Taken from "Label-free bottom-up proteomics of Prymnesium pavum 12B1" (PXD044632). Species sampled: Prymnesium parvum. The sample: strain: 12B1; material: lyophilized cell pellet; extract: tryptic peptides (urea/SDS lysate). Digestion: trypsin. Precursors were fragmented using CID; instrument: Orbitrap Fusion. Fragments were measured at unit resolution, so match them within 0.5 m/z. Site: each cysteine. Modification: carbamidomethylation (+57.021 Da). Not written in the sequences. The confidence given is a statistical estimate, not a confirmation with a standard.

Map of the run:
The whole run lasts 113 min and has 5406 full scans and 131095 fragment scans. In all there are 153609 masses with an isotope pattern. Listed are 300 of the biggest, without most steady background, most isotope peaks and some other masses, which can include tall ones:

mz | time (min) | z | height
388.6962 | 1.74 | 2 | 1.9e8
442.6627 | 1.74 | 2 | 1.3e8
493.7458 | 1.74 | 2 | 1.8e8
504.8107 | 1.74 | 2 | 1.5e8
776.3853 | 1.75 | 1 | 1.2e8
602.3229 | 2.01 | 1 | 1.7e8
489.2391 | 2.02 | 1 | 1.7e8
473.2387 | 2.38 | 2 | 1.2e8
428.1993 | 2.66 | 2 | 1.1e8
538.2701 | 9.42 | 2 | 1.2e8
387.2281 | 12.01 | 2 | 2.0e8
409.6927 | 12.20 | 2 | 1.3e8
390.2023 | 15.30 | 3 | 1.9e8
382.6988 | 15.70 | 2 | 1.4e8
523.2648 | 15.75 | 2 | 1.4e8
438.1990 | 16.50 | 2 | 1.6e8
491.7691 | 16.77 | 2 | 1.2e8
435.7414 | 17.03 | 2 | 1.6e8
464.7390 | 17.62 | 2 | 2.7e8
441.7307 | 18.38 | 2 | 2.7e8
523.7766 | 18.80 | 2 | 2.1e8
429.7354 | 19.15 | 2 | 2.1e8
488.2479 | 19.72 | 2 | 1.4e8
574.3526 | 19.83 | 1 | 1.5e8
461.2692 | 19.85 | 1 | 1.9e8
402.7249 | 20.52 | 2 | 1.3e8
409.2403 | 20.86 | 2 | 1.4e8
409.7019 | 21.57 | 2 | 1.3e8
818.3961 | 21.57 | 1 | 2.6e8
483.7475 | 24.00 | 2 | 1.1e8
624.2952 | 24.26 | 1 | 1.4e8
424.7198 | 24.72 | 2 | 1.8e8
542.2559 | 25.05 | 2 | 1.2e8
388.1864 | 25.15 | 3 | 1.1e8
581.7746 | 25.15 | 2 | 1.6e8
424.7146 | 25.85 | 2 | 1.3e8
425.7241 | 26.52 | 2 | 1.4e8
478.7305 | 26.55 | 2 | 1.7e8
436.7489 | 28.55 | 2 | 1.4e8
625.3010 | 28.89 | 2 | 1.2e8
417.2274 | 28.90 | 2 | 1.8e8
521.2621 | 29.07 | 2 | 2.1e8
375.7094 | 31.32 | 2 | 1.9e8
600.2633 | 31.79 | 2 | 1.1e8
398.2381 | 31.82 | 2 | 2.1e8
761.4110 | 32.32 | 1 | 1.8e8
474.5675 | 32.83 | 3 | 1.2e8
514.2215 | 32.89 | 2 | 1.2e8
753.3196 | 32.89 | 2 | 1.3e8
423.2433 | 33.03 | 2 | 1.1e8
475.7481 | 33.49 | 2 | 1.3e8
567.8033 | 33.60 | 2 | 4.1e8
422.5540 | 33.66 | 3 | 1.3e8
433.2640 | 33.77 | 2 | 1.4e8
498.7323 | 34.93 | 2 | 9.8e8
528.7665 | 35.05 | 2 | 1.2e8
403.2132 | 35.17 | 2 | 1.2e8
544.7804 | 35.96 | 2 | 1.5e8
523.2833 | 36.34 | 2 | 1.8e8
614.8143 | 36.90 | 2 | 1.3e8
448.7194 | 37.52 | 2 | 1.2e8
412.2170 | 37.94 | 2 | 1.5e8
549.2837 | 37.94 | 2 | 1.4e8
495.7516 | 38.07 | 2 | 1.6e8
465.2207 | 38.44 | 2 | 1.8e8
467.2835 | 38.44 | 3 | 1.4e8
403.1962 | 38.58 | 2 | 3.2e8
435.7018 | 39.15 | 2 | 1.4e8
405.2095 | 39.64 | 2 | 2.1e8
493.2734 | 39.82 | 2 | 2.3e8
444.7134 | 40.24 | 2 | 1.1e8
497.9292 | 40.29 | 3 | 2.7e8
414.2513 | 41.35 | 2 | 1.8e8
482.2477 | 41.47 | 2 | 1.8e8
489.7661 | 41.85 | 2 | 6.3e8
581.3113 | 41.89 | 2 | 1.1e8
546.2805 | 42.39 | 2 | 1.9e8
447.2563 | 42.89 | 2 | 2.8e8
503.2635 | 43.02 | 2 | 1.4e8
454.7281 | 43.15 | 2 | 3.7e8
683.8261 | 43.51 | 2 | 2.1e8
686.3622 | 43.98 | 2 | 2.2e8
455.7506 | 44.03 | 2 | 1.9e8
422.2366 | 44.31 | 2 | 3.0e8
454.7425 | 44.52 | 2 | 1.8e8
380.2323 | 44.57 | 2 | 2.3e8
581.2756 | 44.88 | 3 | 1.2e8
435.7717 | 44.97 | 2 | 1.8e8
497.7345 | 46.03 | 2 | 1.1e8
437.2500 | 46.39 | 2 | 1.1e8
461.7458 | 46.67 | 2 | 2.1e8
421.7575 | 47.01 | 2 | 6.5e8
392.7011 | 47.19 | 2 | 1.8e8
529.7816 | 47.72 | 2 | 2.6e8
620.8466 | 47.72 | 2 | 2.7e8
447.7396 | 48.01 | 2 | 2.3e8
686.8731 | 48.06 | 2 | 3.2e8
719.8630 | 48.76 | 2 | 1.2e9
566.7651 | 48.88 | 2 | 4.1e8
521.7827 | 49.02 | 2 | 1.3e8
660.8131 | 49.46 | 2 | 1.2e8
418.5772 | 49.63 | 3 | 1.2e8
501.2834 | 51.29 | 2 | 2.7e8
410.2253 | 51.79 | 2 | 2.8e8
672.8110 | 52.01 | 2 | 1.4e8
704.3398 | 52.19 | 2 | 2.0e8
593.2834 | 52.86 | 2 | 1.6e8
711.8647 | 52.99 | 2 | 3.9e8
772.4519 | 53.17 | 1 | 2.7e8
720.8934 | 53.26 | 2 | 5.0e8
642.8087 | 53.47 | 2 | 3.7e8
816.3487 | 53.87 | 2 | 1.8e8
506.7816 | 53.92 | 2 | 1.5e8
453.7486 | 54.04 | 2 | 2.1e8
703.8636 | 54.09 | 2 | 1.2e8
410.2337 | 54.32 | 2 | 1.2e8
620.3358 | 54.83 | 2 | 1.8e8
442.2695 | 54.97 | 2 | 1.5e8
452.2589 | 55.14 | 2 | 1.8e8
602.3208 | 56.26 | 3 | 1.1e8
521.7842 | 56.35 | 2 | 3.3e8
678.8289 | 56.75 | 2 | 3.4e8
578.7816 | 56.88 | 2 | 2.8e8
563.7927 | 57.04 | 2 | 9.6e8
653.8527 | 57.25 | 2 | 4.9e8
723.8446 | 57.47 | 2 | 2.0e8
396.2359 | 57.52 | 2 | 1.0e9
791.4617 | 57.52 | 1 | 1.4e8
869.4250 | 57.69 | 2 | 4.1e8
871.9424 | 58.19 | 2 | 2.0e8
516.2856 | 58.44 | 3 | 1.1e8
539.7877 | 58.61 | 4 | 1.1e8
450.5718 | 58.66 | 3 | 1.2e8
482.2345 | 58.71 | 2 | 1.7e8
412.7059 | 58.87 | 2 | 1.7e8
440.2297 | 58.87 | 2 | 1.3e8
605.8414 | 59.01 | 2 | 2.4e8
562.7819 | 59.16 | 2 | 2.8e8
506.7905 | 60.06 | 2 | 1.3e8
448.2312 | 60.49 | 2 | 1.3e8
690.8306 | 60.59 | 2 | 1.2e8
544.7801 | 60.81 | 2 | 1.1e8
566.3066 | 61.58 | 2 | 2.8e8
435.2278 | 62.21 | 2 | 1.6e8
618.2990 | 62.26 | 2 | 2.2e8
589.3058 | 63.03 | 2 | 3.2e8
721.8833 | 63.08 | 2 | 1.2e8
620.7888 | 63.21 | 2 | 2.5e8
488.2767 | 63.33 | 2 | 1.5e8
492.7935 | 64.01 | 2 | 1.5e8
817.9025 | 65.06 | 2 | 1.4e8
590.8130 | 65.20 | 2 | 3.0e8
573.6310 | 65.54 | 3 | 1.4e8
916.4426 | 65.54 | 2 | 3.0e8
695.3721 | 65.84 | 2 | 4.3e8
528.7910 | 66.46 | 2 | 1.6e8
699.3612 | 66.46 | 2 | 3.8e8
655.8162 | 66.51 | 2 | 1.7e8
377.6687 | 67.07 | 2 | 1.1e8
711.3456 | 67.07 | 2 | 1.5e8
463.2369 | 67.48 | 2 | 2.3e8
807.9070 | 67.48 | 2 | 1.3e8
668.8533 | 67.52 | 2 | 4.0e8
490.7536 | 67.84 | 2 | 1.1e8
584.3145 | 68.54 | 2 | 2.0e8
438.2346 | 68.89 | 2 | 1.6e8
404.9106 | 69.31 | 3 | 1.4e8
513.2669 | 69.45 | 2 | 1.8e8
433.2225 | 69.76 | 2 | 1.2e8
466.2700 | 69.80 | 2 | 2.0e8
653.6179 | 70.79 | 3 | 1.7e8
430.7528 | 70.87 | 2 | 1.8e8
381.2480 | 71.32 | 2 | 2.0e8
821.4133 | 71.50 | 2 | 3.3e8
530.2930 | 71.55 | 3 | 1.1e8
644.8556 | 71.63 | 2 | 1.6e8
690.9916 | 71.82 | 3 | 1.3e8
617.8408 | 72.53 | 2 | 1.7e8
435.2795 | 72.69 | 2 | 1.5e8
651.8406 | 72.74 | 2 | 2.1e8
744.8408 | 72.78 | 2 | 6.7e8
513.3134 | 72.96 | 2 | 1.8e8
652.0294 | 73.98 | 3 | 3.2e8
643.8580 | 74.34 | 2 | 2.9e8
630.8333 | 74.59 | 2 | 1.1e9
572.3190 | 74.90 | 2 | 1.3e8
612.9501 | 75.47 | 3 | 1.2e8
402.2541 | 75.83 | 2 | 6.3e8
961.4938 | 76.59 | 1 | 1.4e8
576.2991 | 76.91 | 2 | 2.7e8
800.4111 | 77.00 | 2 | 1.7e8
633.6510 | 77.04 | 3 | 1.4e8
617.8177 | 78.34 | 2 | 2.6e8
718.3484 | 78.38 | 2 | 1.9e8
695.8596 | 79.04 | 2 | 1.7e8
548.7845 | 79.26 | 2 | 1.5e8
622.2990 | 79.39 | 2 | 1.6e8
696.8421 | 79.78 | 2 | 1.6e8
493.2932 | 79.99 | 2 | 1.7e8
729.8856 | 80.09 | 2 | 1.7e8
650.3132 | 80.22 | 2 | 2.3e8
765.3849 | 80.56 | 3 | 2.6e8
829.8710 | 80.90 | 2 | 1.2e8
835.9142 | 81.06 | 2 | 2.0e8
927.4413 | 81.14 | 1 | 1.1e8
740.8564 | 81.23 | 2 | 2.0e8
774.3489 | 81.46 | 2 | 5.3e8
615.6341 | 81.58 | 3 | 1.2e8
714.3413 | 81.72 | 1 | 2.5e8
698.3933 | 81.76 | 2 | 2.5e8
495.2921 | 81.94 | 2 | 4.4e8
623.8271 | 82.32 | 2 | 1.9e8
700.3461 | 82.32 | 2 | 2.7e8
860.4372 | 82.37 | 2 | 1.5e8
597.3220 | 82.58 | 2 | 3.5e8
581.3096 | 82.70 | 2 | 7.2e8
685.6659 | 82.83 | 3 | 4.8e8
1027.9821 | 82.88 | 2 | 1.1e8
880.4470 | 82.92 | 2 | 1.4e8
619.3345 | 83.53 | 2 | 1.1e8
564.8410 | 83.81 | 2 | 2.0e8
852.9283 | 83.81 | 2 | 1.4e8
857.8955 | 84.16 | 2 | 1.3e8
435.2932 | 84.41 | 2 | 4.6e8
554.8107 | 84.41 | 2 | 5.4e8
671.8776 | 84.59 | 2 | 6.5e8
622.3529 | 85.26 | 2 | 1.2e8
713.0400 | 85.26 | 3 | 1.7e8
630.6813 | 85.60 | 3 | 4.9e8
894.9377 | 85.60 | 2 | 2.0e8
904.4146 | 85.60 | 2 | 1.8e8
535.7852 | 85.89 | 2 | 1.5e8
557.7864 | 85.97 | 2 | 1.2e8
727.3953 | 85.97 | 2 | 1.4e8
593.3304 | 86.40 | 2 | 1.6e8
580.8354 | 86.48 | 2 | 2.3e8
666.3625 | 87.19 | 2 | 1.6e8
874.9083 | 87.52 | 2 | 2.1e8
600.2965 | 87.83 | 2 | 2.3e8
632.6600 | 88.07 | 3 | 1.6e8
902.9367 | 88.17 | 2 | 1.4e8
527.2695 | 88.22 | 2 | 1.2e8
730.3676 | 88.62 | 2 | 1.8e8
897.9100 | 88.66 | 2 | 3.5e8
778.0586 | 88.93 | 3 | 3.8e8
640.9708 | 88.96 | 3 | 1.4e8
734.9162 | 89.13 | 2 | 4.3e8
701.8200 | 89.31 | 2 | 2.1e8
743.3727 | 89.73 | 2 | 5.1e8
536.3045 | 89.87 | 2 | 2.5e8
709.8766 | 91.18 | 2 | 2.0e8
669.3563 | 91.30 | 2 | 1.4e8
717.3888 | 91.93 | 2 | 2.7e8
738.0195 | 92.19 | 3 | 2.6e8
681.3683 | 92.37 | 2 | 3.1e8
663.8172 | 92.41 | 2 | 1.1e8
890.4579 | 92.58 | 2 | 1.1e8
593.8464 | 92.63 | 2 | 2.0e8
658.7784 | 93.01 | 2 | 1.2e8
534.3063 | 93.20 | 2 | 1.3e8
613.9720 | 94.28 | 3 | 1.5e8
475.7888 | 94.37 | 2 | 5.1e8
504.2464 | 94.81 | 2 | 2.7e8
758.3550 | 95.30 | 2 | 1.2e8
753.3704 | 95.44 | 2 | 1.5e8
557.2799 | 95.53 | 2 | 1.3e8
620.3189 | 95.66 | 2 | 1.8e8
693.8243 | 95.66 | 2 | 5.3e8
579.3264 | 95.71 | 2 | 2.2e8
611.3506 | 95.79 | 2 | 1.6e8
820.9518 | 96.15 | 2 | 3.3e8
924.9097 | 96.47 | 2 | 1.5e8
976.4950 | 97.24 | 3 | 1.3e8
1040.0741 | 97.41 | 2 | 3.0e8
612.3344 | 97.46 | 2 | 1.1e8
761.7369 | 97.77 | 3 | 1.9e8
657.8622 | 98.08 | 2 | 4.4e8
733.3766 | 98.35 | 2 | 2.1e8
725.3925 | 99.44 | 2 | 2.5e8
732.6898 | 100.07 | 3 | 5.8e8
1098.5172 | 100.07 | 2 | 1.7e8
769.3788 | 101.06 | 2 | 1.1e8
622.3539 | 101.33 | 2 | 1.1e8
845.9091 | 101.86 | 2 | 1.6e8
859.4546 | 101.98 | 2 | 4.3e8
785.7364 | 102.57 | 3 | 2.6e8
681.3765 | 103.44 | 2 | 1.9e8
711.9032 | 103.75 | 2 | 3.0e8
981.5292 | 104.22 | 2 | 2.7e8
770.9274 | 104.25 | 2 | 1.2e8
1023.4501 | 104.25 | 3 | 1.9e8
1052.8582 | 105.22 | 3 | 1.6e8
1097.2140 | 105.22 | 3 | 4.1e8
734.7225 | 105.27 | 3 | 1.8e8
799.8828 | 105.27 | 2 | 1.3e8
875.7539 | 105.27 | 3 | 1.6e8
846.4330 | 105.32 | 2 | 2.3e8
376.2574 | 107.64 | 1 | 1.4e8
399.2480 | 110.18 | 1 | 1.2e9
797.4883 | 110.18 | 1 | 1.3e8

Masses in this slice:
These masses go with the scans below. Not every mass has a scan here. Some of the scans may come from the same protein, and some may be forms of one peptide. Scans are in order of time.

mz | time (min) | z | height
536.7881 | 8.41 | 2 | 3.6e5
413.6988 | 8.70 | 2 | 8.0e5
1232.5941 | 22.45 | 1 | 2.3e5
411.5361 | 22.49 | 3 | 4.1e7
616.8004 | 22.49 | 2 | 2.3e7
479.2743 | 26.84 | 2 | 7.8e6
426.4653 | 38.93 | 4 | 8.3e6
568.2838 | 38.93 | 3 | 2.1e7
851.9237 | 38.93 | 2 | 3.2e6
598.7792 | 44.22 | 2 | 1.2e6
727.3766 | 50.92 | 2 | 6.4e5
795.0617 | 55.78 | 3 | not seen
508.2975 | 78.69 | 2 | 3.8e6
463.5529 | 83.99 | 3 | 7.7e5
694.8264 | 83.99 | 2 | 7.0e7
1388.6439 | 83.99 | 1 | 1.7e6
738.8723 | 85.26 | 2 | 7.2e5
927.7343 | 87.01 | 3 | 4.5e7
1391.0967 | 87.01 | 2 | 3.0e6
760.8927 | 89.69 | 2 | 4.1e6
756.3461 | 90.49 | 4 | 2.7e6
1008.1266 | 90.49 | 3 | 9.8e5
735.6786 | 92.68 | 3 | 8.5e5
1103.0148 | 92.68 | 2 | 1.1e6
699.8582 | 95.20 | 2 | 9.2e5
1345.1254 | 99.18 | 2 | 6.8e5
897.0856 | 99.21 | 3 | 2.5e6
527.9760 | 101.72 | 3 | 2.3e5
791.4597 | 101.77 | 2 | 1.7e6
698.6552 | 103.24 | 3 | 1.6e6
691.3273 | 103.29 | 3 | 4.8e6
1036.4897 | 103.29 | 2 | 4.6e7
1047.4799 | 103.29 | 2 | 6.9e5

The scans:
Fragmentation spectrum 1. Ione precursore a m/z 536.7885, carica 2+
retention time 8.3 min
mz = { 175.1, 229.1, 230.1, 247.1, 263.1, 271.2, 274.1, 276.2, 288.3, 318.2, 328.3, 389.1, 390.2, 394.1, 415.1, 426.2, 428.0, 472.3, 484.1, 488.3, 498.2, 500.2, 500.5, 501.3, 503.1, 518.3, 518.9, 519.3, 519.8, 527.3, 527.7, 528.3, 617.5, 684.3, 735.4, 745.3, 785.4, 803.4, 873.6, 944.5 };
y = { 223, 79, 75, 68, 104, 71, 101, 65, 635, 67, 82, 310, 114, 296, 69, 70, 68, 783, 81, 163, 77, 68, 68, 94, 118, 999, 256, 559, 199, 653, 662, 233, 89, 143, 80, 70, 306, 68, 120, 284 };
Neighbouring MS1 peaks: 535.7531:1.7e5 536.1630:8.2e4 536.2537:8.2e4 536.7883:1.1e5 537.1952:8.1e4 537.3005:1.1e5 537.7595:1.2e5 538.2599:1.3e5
Peptide call: KAQQEAELR (secure, 98%)
Source protein: ABC transporter domain-containing protein (AB1Y20_004829, A0AB34IZ93)
Fragment assignments: 175.1 y1, 271.2 y2-NH3, 288.3 y2, 328.3 b3, 488.3 y4, 527.7 prec-H2O^2, 617.5 y5, 745.3 y6, 785.4 b7, 873.6 y7, 944.5 y8

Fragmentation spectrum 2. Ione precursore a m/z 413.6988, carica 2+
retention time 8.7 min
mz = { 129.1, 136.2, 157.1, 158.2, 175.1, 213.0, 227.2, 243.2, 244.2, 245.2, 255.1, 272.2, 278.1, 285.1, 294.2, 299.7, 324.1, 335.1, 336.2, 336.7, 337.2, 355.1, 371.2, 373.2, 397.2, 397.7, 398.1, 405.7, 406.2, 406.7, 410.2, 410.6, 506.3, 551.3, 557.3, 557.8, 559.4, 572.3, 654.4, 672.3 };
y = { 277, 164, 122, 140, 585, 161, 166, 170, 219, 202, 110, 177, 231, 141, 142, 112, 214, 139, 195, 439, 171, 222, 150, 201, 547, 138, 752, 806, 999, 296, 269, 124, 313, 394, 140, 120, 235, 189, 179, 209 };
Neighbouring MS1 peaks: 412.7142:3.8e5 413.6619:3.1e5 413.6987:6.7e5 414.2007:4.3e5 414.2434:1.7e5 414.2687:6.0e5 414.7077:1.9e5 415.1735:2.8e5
Peptide call: unidentified

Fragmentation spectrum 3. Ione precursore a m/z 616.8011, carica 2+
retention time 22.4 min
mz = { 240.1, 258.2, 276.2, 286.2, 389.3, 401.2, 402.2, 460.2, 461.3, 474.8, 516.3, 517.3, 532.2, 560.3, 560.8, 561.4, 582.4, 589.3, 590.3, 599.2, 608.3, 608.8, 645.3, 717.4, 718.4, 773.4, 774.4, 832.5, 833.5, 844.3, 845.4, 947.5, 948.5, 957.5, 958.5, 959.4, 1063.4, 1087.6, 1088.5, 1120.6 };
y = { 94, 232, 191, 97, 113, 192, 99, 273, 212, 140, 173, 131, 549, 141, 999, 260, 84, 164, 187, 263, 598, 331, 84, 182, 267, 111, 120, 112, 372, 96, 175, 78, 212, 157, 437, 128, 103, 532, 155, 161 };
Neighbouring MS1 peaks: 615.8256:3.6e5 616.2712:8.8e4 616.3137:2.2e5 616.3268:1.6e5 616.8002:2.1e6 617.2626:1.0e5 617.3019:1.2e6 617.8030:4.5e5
Peptide call: IGDDDKEAIEK (secure, 99%)
Source protein: Uncharacterized protein (AB1Y20_014575, A0AB34IES0)
Fragment assignments: 258.2 a3 or y2-H2O, 276.2 y2, 286.2 b3, 389.3 y3, 401.2 b4, 460.2 y4, 516.3 b5, 532.2 y9^2, 560.3 y10^2, 589.3 y5, 608.3 prec-H2O^2, 717.4 y6, 773.4 b7, 832.5 y7, 844.3 b8, 947.5 y8, 957.5 b9

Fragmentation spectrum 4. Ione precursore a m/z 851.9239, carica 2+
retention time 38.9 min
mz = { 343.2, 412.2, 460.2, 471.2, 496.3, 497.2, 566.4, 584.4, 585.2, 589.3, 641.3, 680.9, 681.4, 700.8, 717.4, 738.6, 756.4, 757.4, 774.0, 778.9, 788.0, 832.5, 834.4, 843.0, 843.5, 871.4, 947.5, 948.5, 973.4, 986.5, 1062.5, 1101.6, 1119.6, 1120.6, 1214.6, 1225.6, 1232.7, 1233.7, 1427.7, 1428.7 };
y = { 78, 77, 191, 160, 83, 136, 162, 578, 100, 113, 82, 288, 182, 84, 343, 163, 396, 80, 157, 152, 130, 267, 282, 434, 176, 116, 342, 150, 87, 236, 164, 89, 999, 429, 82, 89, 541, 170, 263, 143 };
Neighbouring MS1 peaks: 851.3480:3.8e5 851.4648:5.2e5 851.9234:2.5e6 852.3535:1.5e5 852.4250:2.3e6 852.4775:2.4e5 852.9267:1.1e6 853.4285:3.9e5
Against scan 3, this peptide measures about 470.25 Da heavier. Recurring here: scan 3's y4, y5, y6, y7 and y8. Moved by the same mass: that scan's b3 to 756.4 (b8 here), b4 to 871.4 (b9 here), b5 to 986.5 (b10 here), b9 to 1427.7 (b14 here).
Peptide call: GVADKIGDDDKEAIEK (secure, 99%)
Source protein: Uncharacterized protein (AB1Y20_014575, A0AB34IES0)
Fragment assignments: 343.2 b4, 460.2 y4, 471.2 b5, 566.4 b6-H2O, 584.4 b6, 585.2 b6 13C, 589.3 y5, 641.3 b7, 680.9 y12^2, 717.4 y6, 738.6 y13^2, 756.4 b8, 757.4 b8 13C, 774.0 y14^2, 778.9 b15^2, 832.5 y7, 843.0 prec-H2O^2, 871.4 b9, 947.5 y8, 948.5 y8 13C, 986.5 b10, 1062.5 y9, 1101.6 y10-H2O, 1119.6 y10, 1120.6 y10 13C, 1214.6 y11-H2O, 1225.6 b12-H2O, 1232.7 y11, 1233.7 y11 13C, 1427.7 b14, 1428.7 b14 13C

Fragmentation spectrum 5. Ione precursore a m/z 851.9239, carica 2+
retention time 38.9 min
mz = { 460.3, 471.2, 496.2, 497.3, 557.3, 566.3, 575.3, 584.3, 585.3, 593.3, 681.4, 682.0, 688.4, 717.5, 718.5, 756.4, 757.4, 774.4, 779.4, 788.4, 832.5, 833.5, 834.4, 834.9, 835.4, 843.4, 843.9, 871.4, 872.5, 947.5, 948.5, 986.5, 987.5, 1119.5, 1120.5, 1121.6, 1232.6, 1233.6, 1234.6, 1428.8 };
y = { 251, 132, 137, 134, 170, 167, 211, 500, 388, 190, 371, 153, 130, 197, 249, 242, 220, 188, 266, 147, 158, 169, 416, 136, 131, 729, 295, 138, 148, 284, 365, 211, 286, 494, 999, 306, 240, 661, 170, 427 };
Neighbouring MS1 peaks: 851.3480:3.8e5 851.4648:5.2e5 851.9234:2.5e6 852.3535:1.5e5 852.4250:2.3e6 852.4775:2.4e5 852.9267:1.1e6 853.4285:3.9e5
Same precursor as scan 4 and at about the same time. Shared peaks include scan 4's b10, y4, y6, y7, y8, y10, y11 and y14^2.
Peptide call: GVADKIGDDDKEAIEK (secure, 99%)
Source protein: Uncharacterized protein (AB1Y20_014575, A0AB34IES0)
Fragment assignments: 460.3 y4, 471.2 b5, 566.3 b6-H2O, 584.3 b6, 717.5 y6, 756.4 b8, 774.4 y14^2, 832.5 y7, 871.4 b9, 947.5 y8, 986.5 b10, 1119.5 y10, 1232.6 y11

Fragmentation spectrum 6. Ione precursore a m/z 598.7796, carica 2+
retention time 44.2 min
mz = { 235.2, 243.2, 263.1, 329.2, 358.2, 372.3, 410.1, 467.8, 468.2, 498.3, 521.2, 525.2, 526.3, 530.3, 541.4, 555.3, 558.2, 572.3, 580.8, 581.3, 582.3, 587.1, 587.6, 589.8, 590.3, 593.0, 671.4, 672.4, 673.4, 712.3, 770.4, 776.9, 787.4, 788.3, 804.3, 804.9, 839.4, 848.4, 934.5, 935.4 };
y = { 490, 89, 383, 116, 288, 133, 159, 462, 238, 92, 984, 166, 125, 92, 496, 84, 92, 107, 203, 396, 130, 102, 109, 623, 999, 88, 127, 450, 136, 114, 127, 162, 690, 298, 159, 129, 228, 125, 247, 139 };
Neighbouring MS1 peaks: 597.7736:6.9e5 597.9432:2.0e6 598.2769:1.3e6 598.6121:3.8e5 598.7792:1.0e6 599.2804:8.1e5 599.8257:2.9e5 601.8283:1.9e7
Peptide call: DFFN[+0.9840]GKEPNK (secure, 99%)
Source protein: Uncharacterized protein (AB1Y20_014575, A0AB34IES0)
Fragment assignments: 235.2 a2, 243.2 y2-H2O, 263.1 b2, 358.2 y3, 410.1 b3, 467.8 y8^2, 525.2 b4, 541.4 y9^2, 589.8 prec-H2O^2, 672.4 y6, 673.4 y6 13C, 787.4 y7, 788.3 y7 13C, 839.4 b7, 934.5 y8, 935.4 y8 13C

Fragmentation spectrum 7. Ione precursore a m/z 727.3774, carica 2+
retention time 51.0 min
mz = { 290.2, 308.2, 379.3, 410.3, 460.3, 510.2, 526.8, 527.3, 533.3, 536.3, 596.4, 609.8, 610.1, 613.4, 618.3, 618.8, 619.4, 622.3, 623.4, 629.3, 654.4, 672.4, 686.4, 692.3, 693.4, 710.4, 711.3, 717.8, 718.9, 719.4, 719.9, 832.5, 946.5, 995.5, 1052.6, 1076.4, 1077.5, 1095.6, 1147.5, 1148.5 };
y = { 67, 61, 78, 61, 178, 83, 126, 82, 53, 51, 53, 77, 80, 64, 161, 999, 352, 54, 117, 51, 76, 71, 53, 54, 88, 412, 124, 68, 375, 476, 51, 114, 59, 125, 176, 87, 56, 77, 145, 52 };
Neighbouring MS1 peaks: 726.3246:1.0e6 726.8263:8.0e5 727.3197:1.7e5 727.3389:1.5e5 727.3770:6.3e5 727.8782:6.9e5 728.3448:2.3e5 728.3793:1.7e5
Peptide call: no peptide assigned

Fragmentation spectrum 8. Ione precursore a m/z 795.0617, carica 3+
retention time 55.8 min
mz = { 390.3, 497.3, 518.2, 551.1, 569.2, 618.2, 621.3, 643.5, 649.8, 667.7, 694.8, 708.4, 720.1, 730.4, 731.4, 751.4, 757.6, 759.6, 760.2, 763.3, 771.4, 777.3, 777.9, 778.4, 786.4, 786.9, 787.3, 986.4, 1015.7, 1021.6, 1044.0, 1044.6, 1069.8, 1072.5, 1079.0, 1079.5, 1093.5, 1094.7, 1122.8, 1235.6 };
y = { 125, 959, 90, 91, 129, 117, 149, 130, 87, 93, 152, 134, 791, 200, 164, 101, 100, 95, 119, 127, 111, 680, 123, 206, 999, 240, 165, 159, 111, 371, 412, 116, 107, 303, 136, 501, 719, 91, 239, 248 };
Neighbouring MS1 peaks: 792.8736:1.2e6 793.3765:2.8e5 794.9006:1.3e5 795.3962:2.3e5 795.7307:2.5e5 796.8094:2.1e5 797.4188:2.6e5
Peptide call: unassigned

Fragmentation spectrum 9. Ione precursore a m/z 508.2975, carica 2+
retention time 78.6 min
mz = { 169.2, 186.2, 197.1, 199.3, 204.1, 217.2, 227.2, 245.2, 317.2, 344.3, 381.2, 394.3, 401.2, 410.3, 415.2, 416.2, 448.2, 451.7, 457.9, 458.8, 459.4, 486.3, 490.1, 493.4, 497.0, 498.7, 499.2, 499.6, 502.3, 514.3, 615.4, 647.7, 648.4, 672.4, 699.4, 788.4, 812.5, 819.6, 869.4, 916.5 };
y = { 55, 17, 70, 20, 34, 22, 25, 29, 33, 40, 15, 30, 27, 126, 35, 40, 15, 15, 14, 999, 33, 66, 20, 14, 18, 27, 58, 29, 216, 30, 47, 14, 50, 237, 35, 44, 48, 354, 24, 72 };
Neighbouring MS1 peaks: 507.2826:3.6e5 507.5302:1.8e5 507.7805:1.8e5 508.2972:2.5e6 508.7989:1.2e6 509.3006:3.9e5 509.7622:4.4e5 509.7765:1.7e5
Peptide call: VPFGIGQIGK (secure, 99%)
Source protein: glycine--tRNA ligase (AB1Y20_013102, A0AB34IK99)
Fragment assignments: 169.2 a2, 186.2 y2-H2O, 197.1 b2, 204.1 y2, 317.2 y3, 344.3 b3, 401.2 b4, 410.3 y8^2, 458.8 y9^2, 486.3 a5, 502.3 y5, 514.3 b5, 615.4 y6, 672.4 y7, 699.4 b7, 812.5 b8, 819.6 y8, 869.4 b9, 916.5 y9

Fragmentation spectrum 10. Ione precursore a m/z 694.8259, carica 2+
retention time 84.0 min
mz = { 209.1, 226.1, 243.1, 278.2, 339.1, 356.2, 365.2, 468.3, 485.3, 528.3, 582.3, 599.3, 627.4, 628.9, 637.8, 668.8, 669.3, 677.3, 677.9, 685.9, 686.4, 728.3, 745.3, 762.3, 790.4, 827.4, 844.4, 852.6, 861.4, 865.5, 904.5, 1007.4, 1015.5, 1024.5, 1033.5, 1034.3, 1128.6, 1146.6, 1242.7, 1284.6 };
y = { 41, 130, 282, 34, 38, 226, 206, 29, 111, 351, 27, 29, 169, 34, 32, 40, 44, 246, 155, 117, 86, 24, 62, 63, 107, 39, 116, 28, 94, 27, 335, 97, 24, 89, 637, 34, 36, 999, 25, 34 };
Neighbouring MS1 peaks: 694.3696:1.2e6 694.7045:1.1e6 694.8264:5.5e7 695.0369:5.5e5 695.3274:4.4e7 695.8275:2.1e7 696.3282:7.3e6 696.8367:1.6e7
Peptide call: NQLENYVYSMK (secure, 99%)
Source protein: Uncharacterized protein (AB1Y20_014575, A0AB34IES0)
Fragment assignments: 226.1 b2-NH3, 243.1 b2, 278.2 y2, 339.1 b3-NH3, 356.2 b3, 365.2 y3, 468.3 b4-NH3, 485.3 b4, 528.3 y4, 582.3 b5-NH3, 599.3 b5, 627.4 y5, 628.9 y10-H2O^2, 637.8 y10^2, 685.9 prec-H2O^2, 745.3 b6-NH3, 762.3 b6, 790.4 y6, 844.4 b7-NH3, 861.4 b7, 904.5 y7, 1007.4 b8-NH3, 1015.5 y8-H2O, 1024.5 b8, 1033.5 y8, 1128.6 y9-H2O, 1146.6 y9, 1242.7 b10

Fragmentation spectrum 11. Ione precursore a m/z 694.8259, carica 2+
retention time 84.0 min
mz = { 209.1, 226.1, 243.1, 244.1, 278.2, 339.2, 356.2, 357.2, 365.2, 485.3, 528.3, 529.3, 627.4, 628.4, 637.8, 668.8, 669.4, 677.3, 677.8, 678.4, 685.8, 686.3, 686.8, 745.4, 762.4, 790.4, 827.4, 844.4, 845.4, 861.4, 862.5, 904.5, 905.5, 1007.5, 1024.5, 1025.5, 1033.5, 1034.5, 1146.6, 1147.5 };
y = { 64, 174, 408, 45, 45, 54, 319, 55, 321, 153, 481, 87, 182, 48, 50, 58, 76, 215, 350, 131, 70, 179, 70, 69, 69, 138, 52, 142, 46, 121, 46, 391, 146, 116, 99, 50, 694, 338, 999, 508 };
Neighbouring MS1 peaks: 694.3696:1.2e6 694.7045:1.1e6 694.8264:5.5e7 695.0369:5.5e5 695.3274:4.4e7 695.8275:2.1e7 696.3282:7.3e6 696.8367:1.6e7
The same precursor as scan 10 and at about the same time. Recurring here: that scan's y3, y4, y5, y6, y7, y8, y9 and y10^2.
Peptide call: NQLENYVYSMK (secure, 99%)
Source protein: Uncharacterized protein (AB1Y20_014575, A0AB34IES0)
Fragment assignments: 226.1 b2-NH3, 243.1 b2, 278.2 y2, 339.2 b3-NH3, 356.2 b3, 357.2 b3 13C, 365.2 y3, 485.3 b4, 528.3 y4, 529.3 y4 13C, 627.4 y5, 628.4 y5 13C, 637.8 y10^2, 685.8 prec-H2O^2, 745.4 b6-NH3, 762.4 b6, 790.4 y6, 844.4 b7-NH3, 845.4 b7-NH3 13C, 861.4 b7, 862.5 b7 13C, 904.5 y7, 905.5 y7 13C, 1007.5 b8-NH3, 1024.5 b8, 1025.5 b8 13C, 1033.5 y8, 1034.5 y8 13C, 1146.6 y9, 1147.5 y9 13C

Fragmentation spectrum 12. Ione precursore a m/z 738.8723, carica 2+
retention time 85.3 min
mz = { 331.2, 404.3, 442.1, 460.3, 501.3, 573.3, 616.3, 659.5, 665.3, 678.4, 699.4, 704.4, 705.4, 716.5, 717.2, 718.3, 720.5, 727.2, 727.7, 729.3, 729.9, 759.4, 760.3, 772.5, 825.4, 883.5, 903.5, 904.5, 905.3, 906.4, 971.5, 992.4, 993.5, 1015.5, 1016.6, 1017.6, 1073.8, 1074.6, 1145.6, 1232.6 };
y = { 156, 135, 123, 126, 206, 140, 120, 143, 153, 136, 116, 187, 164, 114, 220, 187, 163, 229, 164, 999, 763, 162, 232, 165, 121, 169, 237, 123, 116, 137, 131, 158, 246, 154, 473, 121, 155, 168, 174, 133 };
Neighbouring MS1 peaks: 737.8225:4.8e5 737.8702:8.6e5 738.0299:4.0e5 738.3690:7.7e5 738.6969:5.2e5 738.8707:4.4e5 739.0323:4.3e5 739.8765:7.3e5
Peptide call: GDMVGLDSSIIGSPK via the M+1 peak (uncertain, 60%)
Source protein: glycine--tRNA ligase (AB1Y20_013102, A0AB34IK99), if the peptide is right
Fragment assignments: 331.2 y3, 442.1 b5-H2O, 460.3 b5, 501.3 y5, 573.3 b6, 729.3 prec-H2O^2, 903.5 y9, 904.5 y9 13C, 1016.6 y10, 1017.6 y10 13C, 1145.6 b12, 1232.6 b13

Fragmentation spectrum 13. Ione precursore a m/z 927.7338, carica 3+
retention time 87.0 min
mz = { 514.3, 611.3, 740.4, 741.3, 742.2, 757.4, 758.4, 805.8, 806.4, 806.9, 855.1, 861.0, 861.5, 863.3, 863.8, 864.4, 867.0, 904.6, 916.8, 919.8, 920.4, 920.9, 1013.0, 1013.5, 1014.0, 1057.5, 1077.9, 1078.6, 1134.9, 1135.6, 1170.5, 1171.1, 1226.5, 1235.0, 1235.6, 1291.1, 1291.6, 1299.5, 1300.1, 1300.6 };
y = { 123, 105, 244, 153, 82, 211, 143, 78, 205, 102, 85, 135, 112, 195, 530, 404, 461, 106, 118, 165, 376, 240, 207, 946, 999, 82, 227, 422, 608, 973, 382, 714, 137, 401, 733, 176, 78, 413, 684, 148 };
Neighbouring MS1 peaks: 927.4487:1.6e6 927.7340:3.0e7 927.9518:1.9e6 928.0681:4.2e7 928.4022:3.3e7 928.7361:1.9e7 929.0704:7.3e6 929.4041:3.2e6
Peptide call: ALEEANEWLDDNQEAEKEDFEEK (probable, 90%)
Source protein: Uncharacterized protein (AB1Y20_014575, A0AB34IES0)
Fragment assignments: 514.3 b5, 611.3 b6-NH3, 740.4 b7-NH3, 741.3 b7-NH3 13C, 757.4 b7, 805.8 y13^2, 863.8 y14^2, 919.8 y15^2, 1013.0 y16^2, 1077.9 y17^2, 1134.9 y18^2, 1299.5 y21^2

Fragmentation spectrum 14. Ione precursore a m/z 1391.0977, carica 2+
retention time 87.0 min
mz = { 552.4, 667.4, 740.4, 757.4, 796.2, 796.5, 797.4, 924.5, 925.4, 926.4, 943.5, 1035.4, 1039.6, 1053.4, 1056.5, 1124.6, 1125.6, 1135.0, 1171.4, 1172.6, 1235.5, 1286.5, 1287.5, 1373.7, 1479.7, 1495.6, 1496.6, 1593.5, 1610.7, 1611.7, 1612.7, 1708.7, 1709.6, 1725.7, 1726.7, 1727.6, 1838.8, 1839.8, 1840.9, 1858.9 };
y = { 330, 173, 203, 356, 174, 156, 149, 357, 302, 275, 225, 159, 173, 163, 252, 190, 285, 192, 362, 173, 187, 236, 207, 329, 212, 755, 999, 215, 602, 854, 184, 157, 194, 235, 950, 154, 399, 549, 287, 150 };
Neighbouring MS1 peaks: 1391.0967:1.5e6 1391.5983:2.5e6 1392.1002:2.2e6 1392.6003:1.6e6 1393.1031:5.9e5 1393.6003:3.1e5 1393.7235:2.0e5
Peptide call: ALEEANEWLDDNQEAEKEDFEEK (secure, 99%)
Source protein: Uncharacterized protein (AB1Y20_014575, A0AB34IES0)
Fragment assignments: 552.4 y4, 667.4 y5, 740.4 b7-NH3, 757.4 b7, 796.5 y6, 924.5 y7, 943.5 b8, 1035.4 y8-H2O, 1053.4 y8, 1056.5 b9, 1124.6 y9, 1125.6 y18-H2O^2, 1171.4 b10, 1172.6 b10 13C, 1235.5 y10-H2O, 1286.5 b11, 1287.5 b11 13C, 1495.6 y12, 1610.7 y13, 1708.7 y14-NH3, 1709.6 y14-NH3 13C, 1725.7 y14, 1838.8 y15, 1839.8 b16-H2O, 1840.9 b16-H2O 13C

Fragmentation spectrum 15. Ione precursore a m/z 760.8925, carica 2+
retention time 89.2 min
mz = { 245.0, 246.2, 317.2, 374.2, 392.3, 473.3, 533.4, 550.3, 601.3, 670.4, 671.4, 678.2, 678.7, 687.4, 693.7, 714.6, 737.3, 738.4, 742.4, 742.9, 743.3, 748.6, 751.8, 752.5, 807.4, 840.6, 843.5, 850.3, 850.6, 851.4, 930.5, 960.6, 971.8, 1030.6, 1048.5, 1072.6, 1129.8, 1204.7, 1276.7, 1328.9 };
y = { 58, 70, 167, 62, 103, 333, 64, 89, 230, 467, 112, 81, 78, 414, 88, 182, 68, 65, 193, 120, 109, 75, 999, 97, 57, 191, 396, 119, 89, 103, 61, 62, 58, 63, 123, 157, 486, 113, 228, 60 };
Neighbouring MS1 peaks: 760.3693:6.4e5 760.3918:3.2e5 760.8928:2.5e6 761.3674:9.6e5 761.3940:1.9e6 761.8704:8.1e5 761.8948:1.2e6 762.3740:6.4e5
Peptide call: FPFGTQELQGVAAR (secure, 99%)
Source protein: glycine--tRNA ligase (AB1Y20_013102, A0AB34IK99)
Fragment assignments: 245.0 b2, 246.2 y2, 317.2 y3, 374.2 b3-H2O, 392.3 b3, 473.3 y5, 533.4 b5-NH3, 550.3 b5, 601.3 y6, 678.2 b6, 687.4 y13^2, 714.6 y7, 751.8 prec-H2O^2, 807.4 b7, 843.5 y8, 971.8 y9, 1030.6 b9-H2O, 1048.5 b9, 1072.6 y10, 1129.8 y11, 1204.7 b11, 1276.7 y12, 1328.9 b13-H2O

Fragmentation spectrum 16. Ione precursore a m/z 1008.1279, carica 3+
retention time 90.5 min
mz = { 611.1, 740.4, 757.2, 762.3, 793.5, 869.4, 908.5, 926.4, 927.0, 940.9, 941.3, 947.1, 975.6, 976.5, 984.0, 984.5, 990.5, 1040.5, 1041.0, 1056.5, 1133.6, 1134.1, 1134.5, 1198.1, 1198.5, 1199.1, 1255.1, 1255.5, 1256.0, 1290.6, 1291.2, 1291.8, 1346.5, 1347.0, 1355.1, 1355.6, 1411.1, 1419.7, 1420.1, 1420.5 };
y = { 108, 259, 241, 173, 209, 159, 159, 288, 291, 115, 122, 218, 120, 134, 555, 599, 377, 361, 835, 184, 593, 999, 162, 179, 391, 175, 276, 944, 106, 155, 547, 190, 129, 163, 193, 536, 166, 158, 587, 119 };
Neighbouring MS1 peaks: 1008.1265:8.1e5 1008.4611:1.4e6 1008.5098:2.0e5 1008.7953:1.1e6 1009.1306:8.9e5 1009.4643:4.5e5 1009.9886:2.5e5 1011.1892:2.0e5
Against scan 14, this peptide measures about 241.18 Da heavier. Recurring here: that scan's b7 and b9. Shifted by that mass: scan 14's y4 to 793.5 (y6 here), y5 to 908.5 (y7 here).
Peptide call: ALEEANEWLDDNQEAEKEDFEEKLK (secure, 99%)
Source protein: Uncharacterized protein (AB1Y20_014575, A0AB34IES0)
Fragment assignments: 740.4 b7-NH3, 757.2 b7, 793.5 y6, 869.4 y14^2, 908.5 y7, 926.4 y15^2 or b8-NH3, 947.1 y23^3, 984.0 y16^2, 1040.5 y17^2, 1056.5 b9, 1133.6 y18^2, 1198.5 y19^2, 1255.5 y20^2, 1290.6 y21^2, 1355.6 y22^2, 1420.1 y23^2

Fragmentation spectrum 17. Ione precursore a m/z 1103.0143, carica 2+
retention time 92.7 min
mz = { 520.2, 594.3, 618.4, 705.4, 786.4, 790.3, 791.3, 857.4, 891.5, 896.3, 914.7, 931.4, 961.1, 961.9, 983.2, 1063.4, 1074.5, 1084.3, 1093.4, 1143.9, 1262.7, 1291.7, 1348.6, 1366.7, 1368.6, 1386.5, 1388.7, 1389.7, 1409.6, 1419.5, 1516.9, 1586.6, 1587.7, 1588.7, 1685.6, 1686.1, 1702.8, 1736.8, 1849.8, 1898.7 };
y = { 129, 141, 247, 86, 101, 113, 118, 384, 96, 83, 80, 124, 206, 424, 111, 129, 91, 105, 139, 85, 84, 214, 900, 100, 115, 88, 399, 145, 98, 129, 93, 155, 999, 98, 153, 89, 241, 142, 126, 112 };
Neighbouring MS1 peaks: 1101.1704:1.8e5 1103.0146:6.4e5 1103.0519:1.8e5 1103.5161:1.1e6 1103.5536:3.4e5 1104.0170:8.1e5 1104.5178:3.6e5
Peptide call: AAAAAFDPAAGPTMDEVVNVCK (secure, 99%)
Source protein: glycine--tRNA ligase (AB1Y20_013102, A0AB34IK99)
Fragment assignments: 520.2 y4, 618.4 b7, 786.4 b9, 857.4 b10, 896.3 b11-H2O, 961.1 y18^2, 1093.4 y9, 1291.7 y11, 1348.6 y12, 1419.5 y13, 1586.6 b17, 1587.7 y15, 1588.7 y15 13C, 1685.6 b18 or y16-NH3, 1702.8 y16, 1849.8 y17, 1898.7 b20

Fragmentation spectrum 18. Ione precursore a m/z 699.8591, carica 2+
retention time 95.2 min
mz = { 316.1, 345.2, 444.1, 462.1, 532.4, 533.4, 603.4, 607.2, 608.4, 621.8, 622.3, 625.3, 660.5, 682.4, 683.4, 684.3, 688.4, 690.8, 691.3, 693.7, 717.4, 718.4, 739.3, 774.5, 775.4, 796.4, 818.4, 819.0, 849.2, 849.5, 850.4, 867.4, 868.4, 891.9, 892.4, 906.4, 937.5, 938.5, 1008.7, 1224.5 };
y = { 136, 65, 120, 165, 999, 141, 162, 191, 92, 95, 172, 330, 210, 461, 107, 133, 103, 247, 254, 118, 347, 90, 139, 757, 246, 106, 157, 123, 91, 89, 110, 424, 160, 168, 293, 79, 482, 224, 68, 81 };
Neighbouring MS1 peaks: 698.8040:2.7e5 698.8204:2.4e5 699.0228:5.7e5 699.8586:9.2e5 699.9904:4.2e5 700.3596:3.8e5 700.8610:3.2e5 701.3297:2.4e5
Peptide call: GVSFAYGGGAPLFR (secure, 99%)
Source protein: ABC transporter domain-containing protein (AB1Y20_004829, A0AB34IZ93)
Fragment assignments: 462.1 b5, 532.4 y4, 533.4 y4 13C, 603.4 y5, 621.8 y12^2, 625.3 b6, 660.5 y6, 682.4 b7, 683.4 b7 13C, 690.8 prec-H2O^2, 717.4 y7, 718.4 y7 13C, 739.3 b8, 774.5 y8, 775.4 y8 13C, 796.4 b9, 867.4 b10, 868.4 b10 13C, 937.5 y9, 938.5 y9 13C, 1008.7 y10

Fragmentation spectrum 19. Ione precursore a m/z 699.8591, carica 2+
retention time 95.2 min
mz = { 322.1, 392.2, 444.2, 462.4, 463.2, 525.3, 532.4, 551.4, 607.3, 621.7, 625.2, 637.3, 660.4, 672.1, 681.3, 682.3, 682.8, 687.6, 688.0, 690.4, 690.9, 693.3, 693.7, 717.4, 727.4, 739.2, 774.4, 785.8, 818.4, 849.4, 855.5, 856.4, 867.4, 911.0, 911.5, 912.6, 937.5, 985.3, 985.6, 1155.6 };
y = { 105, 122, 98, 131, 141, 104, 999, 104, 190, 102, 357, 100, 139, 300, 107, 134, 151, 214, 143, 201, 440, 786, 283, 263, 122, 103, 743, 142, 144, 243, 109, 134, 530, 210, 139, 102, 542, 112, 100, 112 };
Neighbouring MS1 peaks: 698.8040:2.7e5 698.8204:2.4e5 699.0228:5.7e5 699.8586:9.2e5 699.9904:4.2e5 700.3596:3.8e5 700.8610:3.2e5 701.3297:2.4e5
The same precursor as scan 18 and at about the same time. The peaks in common include that scan's b7, b8, b10, y4, y6, y7, y8 and y9.
Peptide call: GVSFAYGGGAPLFR (secure, 99%)
Source protein: ABC transporter domain-containing protein (AB1Y20_004829, A0AB34IZ93)
Fragment assignments: 322.1 y2, 444.2 b5-H2O, 462.4 b5, 532.4 y4, 607.3 b6-H2O, 625.2 b6, 660.4 y6, 682.3 b7, 690.9 prec-H2O^2, 717.4 y7, 739.2 b8, 774.4 y8, 849.4 b10-H2O, 867.4 b10, 937.5 y9, 1155.6 y11

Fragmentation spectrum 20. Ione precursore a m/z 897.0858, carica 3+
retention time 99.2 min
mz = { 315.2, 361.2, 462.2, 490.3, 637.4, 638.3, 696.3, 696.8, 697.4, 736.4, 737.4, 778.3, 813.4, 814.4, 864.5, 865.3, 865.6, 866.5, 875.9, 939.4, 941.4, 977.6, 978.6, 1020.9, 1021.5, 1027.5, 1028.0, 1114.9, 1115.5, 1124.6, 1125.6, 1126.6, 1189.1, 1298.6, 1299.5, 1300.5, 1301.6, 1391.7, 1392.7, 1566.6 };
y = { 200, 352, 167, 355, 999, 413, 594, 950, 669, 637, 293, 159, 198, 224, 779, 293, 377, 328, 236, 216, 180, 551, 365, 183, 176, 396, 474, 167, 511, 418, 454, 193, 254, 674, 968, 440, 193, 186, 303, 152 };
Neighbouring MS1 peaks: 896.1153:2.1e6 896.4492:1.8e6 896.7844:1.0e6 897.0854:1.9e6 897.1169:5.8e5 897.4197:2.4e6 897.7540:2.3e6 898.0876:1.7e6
Peptide call: SQVFSTYQDNQPAVM[+15.9949]IQVFEGER (secure, 99%)
Source protein: Uncharacterized protein (AB1Y20_014575, A0AB34IES0)
Fragment assignments: 315.2 b3, 361.2 y3, 462.2 b4, 490.3 y4, 637.4 y5, 638.3 y5 13C, 696.8 y12^2, 736.4 y6, 737.4 y6 13C, 813.4 b7, 864.5 y7, 939.4 y16^2, 941.4 b8, 977.6 y8 or b17^2, 1020.9 y17^2, 1114.9 y19^2, 1124.6 y9, 1298.6 b11, 1391.7 y12

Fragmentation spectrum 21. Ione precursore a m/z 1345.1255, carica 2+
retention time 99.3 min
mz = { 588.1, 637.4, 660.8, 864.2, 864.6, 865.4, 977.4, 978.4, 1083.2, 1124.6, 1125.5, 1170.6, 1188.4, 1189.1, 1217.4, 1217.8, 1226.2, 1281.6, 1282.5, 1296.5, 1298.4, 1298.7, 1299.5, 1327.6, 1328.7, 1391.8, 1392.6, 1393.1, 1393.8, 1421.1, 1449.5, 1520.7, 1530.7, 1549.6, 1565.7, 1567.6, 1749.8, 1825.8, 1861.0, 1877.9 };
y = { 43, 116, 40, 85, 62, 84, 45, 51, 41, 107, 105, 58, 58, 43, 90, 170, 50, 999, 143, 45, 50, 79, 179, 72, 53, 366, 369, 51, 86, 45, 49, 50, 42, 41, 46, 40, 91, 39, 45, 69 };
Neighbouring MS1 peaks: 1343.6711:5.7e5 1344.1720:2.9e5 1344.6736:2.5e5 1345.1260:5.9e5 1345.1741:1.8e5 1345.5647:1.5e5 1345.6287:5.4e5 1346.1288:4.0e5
The same neutral mass as scan 20, in a different charge state and at about the same time. The peaks in common include that scan's b11, y5, y7, y9 and y12.
Peptide call: SQVFSTYQDNQPAVM[+15.9949]IQVFEGER (probable, 90%)
Source protein: Uncharacterized protein (AB1Y20_014575, A0AB34IES0)
Fragment assignments: 637.4 y5, 864.6 y7, 1124.6 y9, 1170.6 b10, 1188.4 y20^2, 1281.6 b11-NH3, 1282.5 b11-NH3 13C, 1298.7 b11, 1391.8 y12, 1392.6 y12 13C, 1565.7 b14, 1825.8 b16

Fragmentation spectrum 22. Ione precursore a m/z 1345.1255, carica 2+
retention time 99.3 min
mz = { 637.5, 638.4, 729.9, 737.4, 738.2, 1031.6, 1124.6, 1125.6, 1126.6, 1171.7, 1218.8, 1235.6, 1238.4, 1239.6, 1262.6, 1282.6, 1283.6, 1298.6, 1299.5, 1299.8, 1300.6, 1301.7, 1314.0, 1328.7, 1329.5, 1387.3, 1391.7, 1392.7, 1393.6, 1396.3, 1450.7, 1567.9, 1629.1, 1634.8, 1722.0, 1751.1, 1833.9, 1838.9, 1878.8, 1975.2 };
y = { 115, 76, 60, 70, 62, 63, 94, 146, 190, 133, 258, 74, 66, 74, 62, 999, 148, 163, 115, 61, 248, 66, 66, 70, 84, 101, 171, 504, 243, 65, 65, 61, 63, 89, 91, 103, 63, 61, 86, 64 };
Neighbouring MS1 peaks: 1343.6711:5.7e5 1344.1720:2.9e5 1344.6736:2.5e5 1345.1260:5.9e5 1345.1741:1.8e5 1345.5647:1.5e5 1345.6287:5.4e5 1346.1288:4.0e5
The same precursor as scan 21 and at about the same time. Recurring here: scan 21's b11, y5, y9 and y12.
Peptide call: SQVFSTYQDNQPAVM[+15.9949]IQVFEGER (uncertain, 60%)
Source protein: Uncharacterized protein (AB1Y20_014575, A0AB34IES0), if the peptide is right
Fragment assignments: 637.5 y5, 1124.6 y9, 1298.6 b11, 1299.5 b11 13C, 1391.7 y12

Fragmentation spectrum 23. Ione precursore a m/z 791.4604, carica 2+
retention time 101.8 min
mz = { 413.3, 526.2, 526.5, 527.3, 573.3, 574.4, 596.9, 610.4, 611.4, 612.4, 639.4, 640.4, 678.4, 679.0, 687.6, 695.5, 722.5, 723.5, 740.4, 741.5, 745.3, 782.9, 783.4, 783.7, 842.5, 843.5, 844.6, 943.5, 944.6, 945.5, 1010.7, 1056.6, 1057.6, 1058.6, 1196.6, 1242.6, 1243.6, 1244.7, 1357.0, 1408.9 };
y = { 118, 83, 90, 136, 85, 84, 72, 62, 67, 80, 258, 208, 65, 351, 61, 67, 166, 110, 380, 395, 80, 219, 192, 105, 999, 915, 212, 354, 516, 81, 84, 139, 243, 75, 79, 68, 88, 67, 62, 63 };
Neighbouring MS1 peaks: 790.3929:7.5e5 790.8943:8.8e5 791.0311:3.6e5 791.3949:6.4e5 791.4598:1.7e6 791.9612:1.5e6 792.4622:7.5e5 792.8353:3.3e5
Peptide call: LILGELTPTAGEVLR (secure, 99%)
Source protein: ABC transporter domain-containing protein (AB1Y20_004829, A0AB34IZ93)
Fragment assignments: 526.5 b5, 573.3 y5, 611.4 a6, 639.4 b6, 678.4 y13^2, 722.5 b7-H2O, 740.4 b7, 745.3 y7, 842.5 y8, 943.5 y9, 1056.6 y10, 1242.6 y12

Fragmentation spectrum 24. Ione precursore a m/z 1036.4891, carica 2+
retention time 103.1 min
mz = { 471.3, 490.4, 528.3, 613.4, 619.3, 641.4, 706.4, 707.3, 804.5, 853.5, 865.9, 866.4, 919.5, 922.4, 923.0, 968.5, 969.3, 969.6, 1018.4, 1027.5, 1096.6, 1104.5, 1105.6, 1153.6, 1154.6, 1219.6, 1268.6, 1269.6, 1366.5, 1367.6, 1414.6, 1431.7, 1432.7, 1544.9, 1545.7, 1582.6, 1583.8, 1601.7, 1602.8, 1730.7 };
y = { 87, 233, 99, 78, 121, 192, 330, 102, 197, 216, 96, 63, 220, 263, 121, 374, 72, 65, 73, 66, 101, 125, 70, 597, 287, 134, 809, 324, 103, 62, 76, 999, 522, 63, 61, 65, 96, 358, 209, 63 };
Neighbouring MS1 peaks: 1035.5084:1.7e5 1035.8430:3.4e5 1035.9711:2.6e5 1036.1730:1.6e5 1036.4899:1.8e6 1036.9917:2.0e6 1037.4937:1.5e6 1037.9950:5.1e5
Peptide call: VEIEGLYDGQDFSETLTR (secure, 99%)
Source protein: Uncharacterized protein (AB1Y20_014575, A0AB34IES0)
Fragment assignments: 471.3 b4, 490.4 y4, 528.3 b5, 613.4 a6, 619.3 y5, 641.4 b6, 706.4 y6, 707.3 y6 13C, 804.5 b7, 853.5 y7, 865.9 y15^2, 919.5 b8, 922.4 y16^2, 968.5 y8, 1027.5 prec-H2O^2, 1096.6 y9, 1104.5 b10, 1105.6 b10 13C, 1153.6 y10, 1154.6 y10 13C, 1219.6 b11, 1268.6 y11, 1269.6 y11 13C, 1366.5 b12, 1367.6 b12 13C, 1414.6 y12-NH3, 1431.7 y12, 1432.7 y12 13C, 1544.9 y13, 1545.7 y13 13C, 1582.6 b14, 1583.8 y14-H2O, 1601.7 y14, 1602.8 y14 13C, 1730.7 y15

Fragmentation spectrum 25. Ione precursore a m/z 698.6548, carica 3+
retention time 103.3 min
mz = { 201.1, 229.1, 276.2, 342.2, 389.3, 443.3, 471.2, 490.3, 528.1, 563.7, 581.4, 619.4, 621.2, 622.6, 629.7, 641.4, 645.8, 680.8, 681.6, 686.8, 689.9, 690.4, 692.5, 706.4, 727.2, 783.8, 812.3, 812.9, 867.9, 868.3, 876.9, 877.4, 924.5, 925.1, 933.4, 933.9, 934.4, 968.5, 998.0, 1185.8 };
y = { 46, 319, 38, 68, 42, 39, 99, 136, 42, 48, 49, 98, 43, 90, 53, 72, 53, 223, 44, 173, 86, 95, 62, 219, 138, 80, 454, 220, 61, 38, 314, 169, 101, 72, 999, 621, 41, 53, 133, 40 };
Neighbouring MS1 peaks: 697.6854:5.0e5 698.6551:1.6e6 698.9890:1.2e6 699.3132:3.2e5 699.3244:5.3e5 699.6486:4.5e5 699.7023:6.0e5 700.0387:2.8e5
Relative to scan 24, this peptide measures about 21.98 Da heavier. Recurring here: that scan's b4, b6, y4, y5, y6 and y8. Shifted by that mass, divided by the ion's charge: that scan's y15^2 to 876.9, y16^2 to 933.4.
Peptide call: VEIEGLYDGQDFSETLTR with a sodium ion in place of a proton (+21.982 Da); the site is not settled (probable, 90%)
Source protein: Uncharacterized protein (AB1Y20_014575, A0AB34IES0)
Fragment assignments: 201.1 a2, 229.1 b2, 276.2 y2, 342.2 b3, 389.3 y3, 443.3 a4, 471.2 b4, 490.3 y4, 563.7 b10^2, 619.4 y5, 621.2 b11^2, 641.4 b6, 645.8 y11^2, 706.4 y6, 727.2 y12^2, 783.8 y13^2, 812.3 y14^2, 867.9 y15-H2O^2, 876.9 y15^2, 933.4 y16^2, 968.5 y8, 998.0 y17^2

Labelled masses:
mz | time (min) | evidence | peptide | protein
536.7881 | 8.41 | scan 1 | KAQQEAELR | ABC transporter domain-containing protein (A0AB34IZ93)
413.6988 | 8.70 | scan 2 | unlabelled | -
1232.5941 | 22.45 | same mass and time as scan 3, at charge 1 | IGDDDKEAIEK | Uncharacterized protein (A0AB34IES0)
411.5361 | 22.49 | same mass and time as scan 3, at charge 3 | IGDDDKEAIEK | Uncharacterized protein (A0AB34IES0)
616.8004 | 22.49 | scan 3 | IGDDDKEAIEK | Uncharacterized protein (A0AB34IES0)
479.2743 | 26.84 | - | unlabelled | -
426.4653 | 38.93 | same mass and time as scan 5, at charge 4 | GVADKIGDDDKEAIEK | Uncharacterized protein (A0AB34IES0)
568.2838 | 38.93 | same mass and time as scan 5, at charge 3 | GVADKIGDDDKEAIEK | Uncharacterized protein (A0AB34IES0)
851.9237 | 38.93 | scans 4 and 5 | GVADKIGDDDKEAIEK | Uncharacterized protein (A0AB34IES0)
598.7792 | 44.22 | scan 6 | DFFN[+0.9840]GKEPNK | Uncharacterized protein (A0AB34IES0)
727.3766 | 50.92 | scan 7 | unlabelled | -
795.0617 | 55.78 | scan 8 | unlabelled | -
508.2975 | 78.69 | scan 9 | VPFGIGQIGK | glycine--tRNA ligase (A0AB34IK99)
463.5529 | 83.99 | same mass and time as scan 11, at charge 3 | NQLENYVYSMK | Uncharacterized protein (A0AB34IES0)
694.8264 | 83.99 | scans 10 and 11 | NQLENYVYSMK | Uncharacterized protein (A0AB34IES0)
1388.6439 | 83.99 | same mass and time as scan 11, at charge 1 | NQLENYVYSMK | Uncharacterized protein (A0AB34IES0)
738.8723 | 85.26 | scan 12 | GDMVGLDSSIIGSPK via the M+1 peak (uncertain) | glycine--tRNA ligase (A0AB34IK99), if the peptide is right
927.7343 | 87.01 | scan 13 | ALEEANEWLDDNQEAEKEDFEEK | Uncharacterized protein (A0AB34IES0)
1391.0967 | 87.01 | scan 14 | ALEEANEWLDDNQEAEKEDFEEK | Uncharacterized protein (A0AB34IES0)
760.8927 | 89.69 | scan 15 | FPFGTQELQGVAAR | glycine--tRNA ligase (A0AB34IK99)
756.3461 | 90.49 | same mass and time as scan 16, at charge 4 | ALEEANEWLDDNQEAEKEDFEEKLK | Uncharacterized protein (A0AB34IES0)
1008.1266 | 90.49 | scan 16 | ALEEANEWLDDNQEAEKEDFEEKLK | Uncharacterized protein (A0AB34IES0)
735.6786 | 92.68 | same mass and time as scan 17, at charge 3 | AAAAAFDPAAGPTMDEVVNVCK | glycine--tRNA ligase (A0AB34IK99)
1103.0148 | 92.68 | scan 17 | AAAAAFDPAAGPTMDEVVNVCK | glycine--tRNA ligase (A0AB34IK99)
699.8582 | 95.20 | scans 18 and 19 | GVSFAYGGGAPLFR | ABC transporter domain-containing protein (A0AB34IZ93)
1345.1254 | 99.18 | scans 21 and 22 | SQVFSTYQDNQPAVM[+15.9949]IQVFEGER | Uncharacterized protein (A0AB34IES0)
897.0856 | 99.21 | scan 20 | SQVFSTYQDNQPAVM[+15.9949]IQVFEGER | Uncharacterized protein (A0AB34IES0)
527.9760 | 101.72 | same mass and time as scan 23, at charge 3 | LILGELTPTAGEVLR | ABC transporter domain-containing protein (A0AB34IZ93)
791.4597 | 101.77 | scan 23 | LILGELTPTAGEVLR | ABC transporter domain-containing protein (A0AB34IZ93)
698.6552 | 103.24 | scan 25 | VEIEGLYDGQDFSETLTR and a sodium ion in place of a proton (+21.982 Da), position not fixed by the fragments | Uncharacterized protein (A0AB34IES0)
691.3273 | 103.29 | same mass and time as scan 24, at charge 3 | VEIEGLYDGQDFSETLTR | Uncharacterized protein (A0AB34IES0)
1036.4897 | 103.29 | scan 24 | VEIEGLYDGQDFSETLTR | Uncharacterized protein (A0AB34IES0)
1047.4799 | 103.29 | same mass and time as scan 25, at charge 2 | VEIEGLYDGQDFSETLTR with a sodium ion in place of a proton (+21.982 Da) (unlocalised) | Uncharacterized protein (A0AB34IES0)

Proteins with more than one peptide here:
- Scans 1, 18, 19 and 23: 3 peptides of ABC transporter domain-containing protein (AB1Y20_004829, A0AB34IZ93). These scans cover residues 122-130, 501-514 and 542-556 of its 712 residues.
- Scans 3, 4, 5, 6, 10, 11, 13, 14, 16, 20, 21, 24 and 25: 8 peptides of Uncharacterized protein (AB1Y20_014575, A0AB34IES0). These scans cover residues 301-318, 371-380, 444-466, 559-569 and 578-618 of its 656 residues. Scan 22 may belong here too.
- Scans 9, 15 and 17: 3 peptides of glycine--tRNA ligase (AB1Y20_013102, A0AB34IK99). These scans cover residues 126-147, 359-368 and 451-464 of its 637 residues. Scan 12 may belong here too.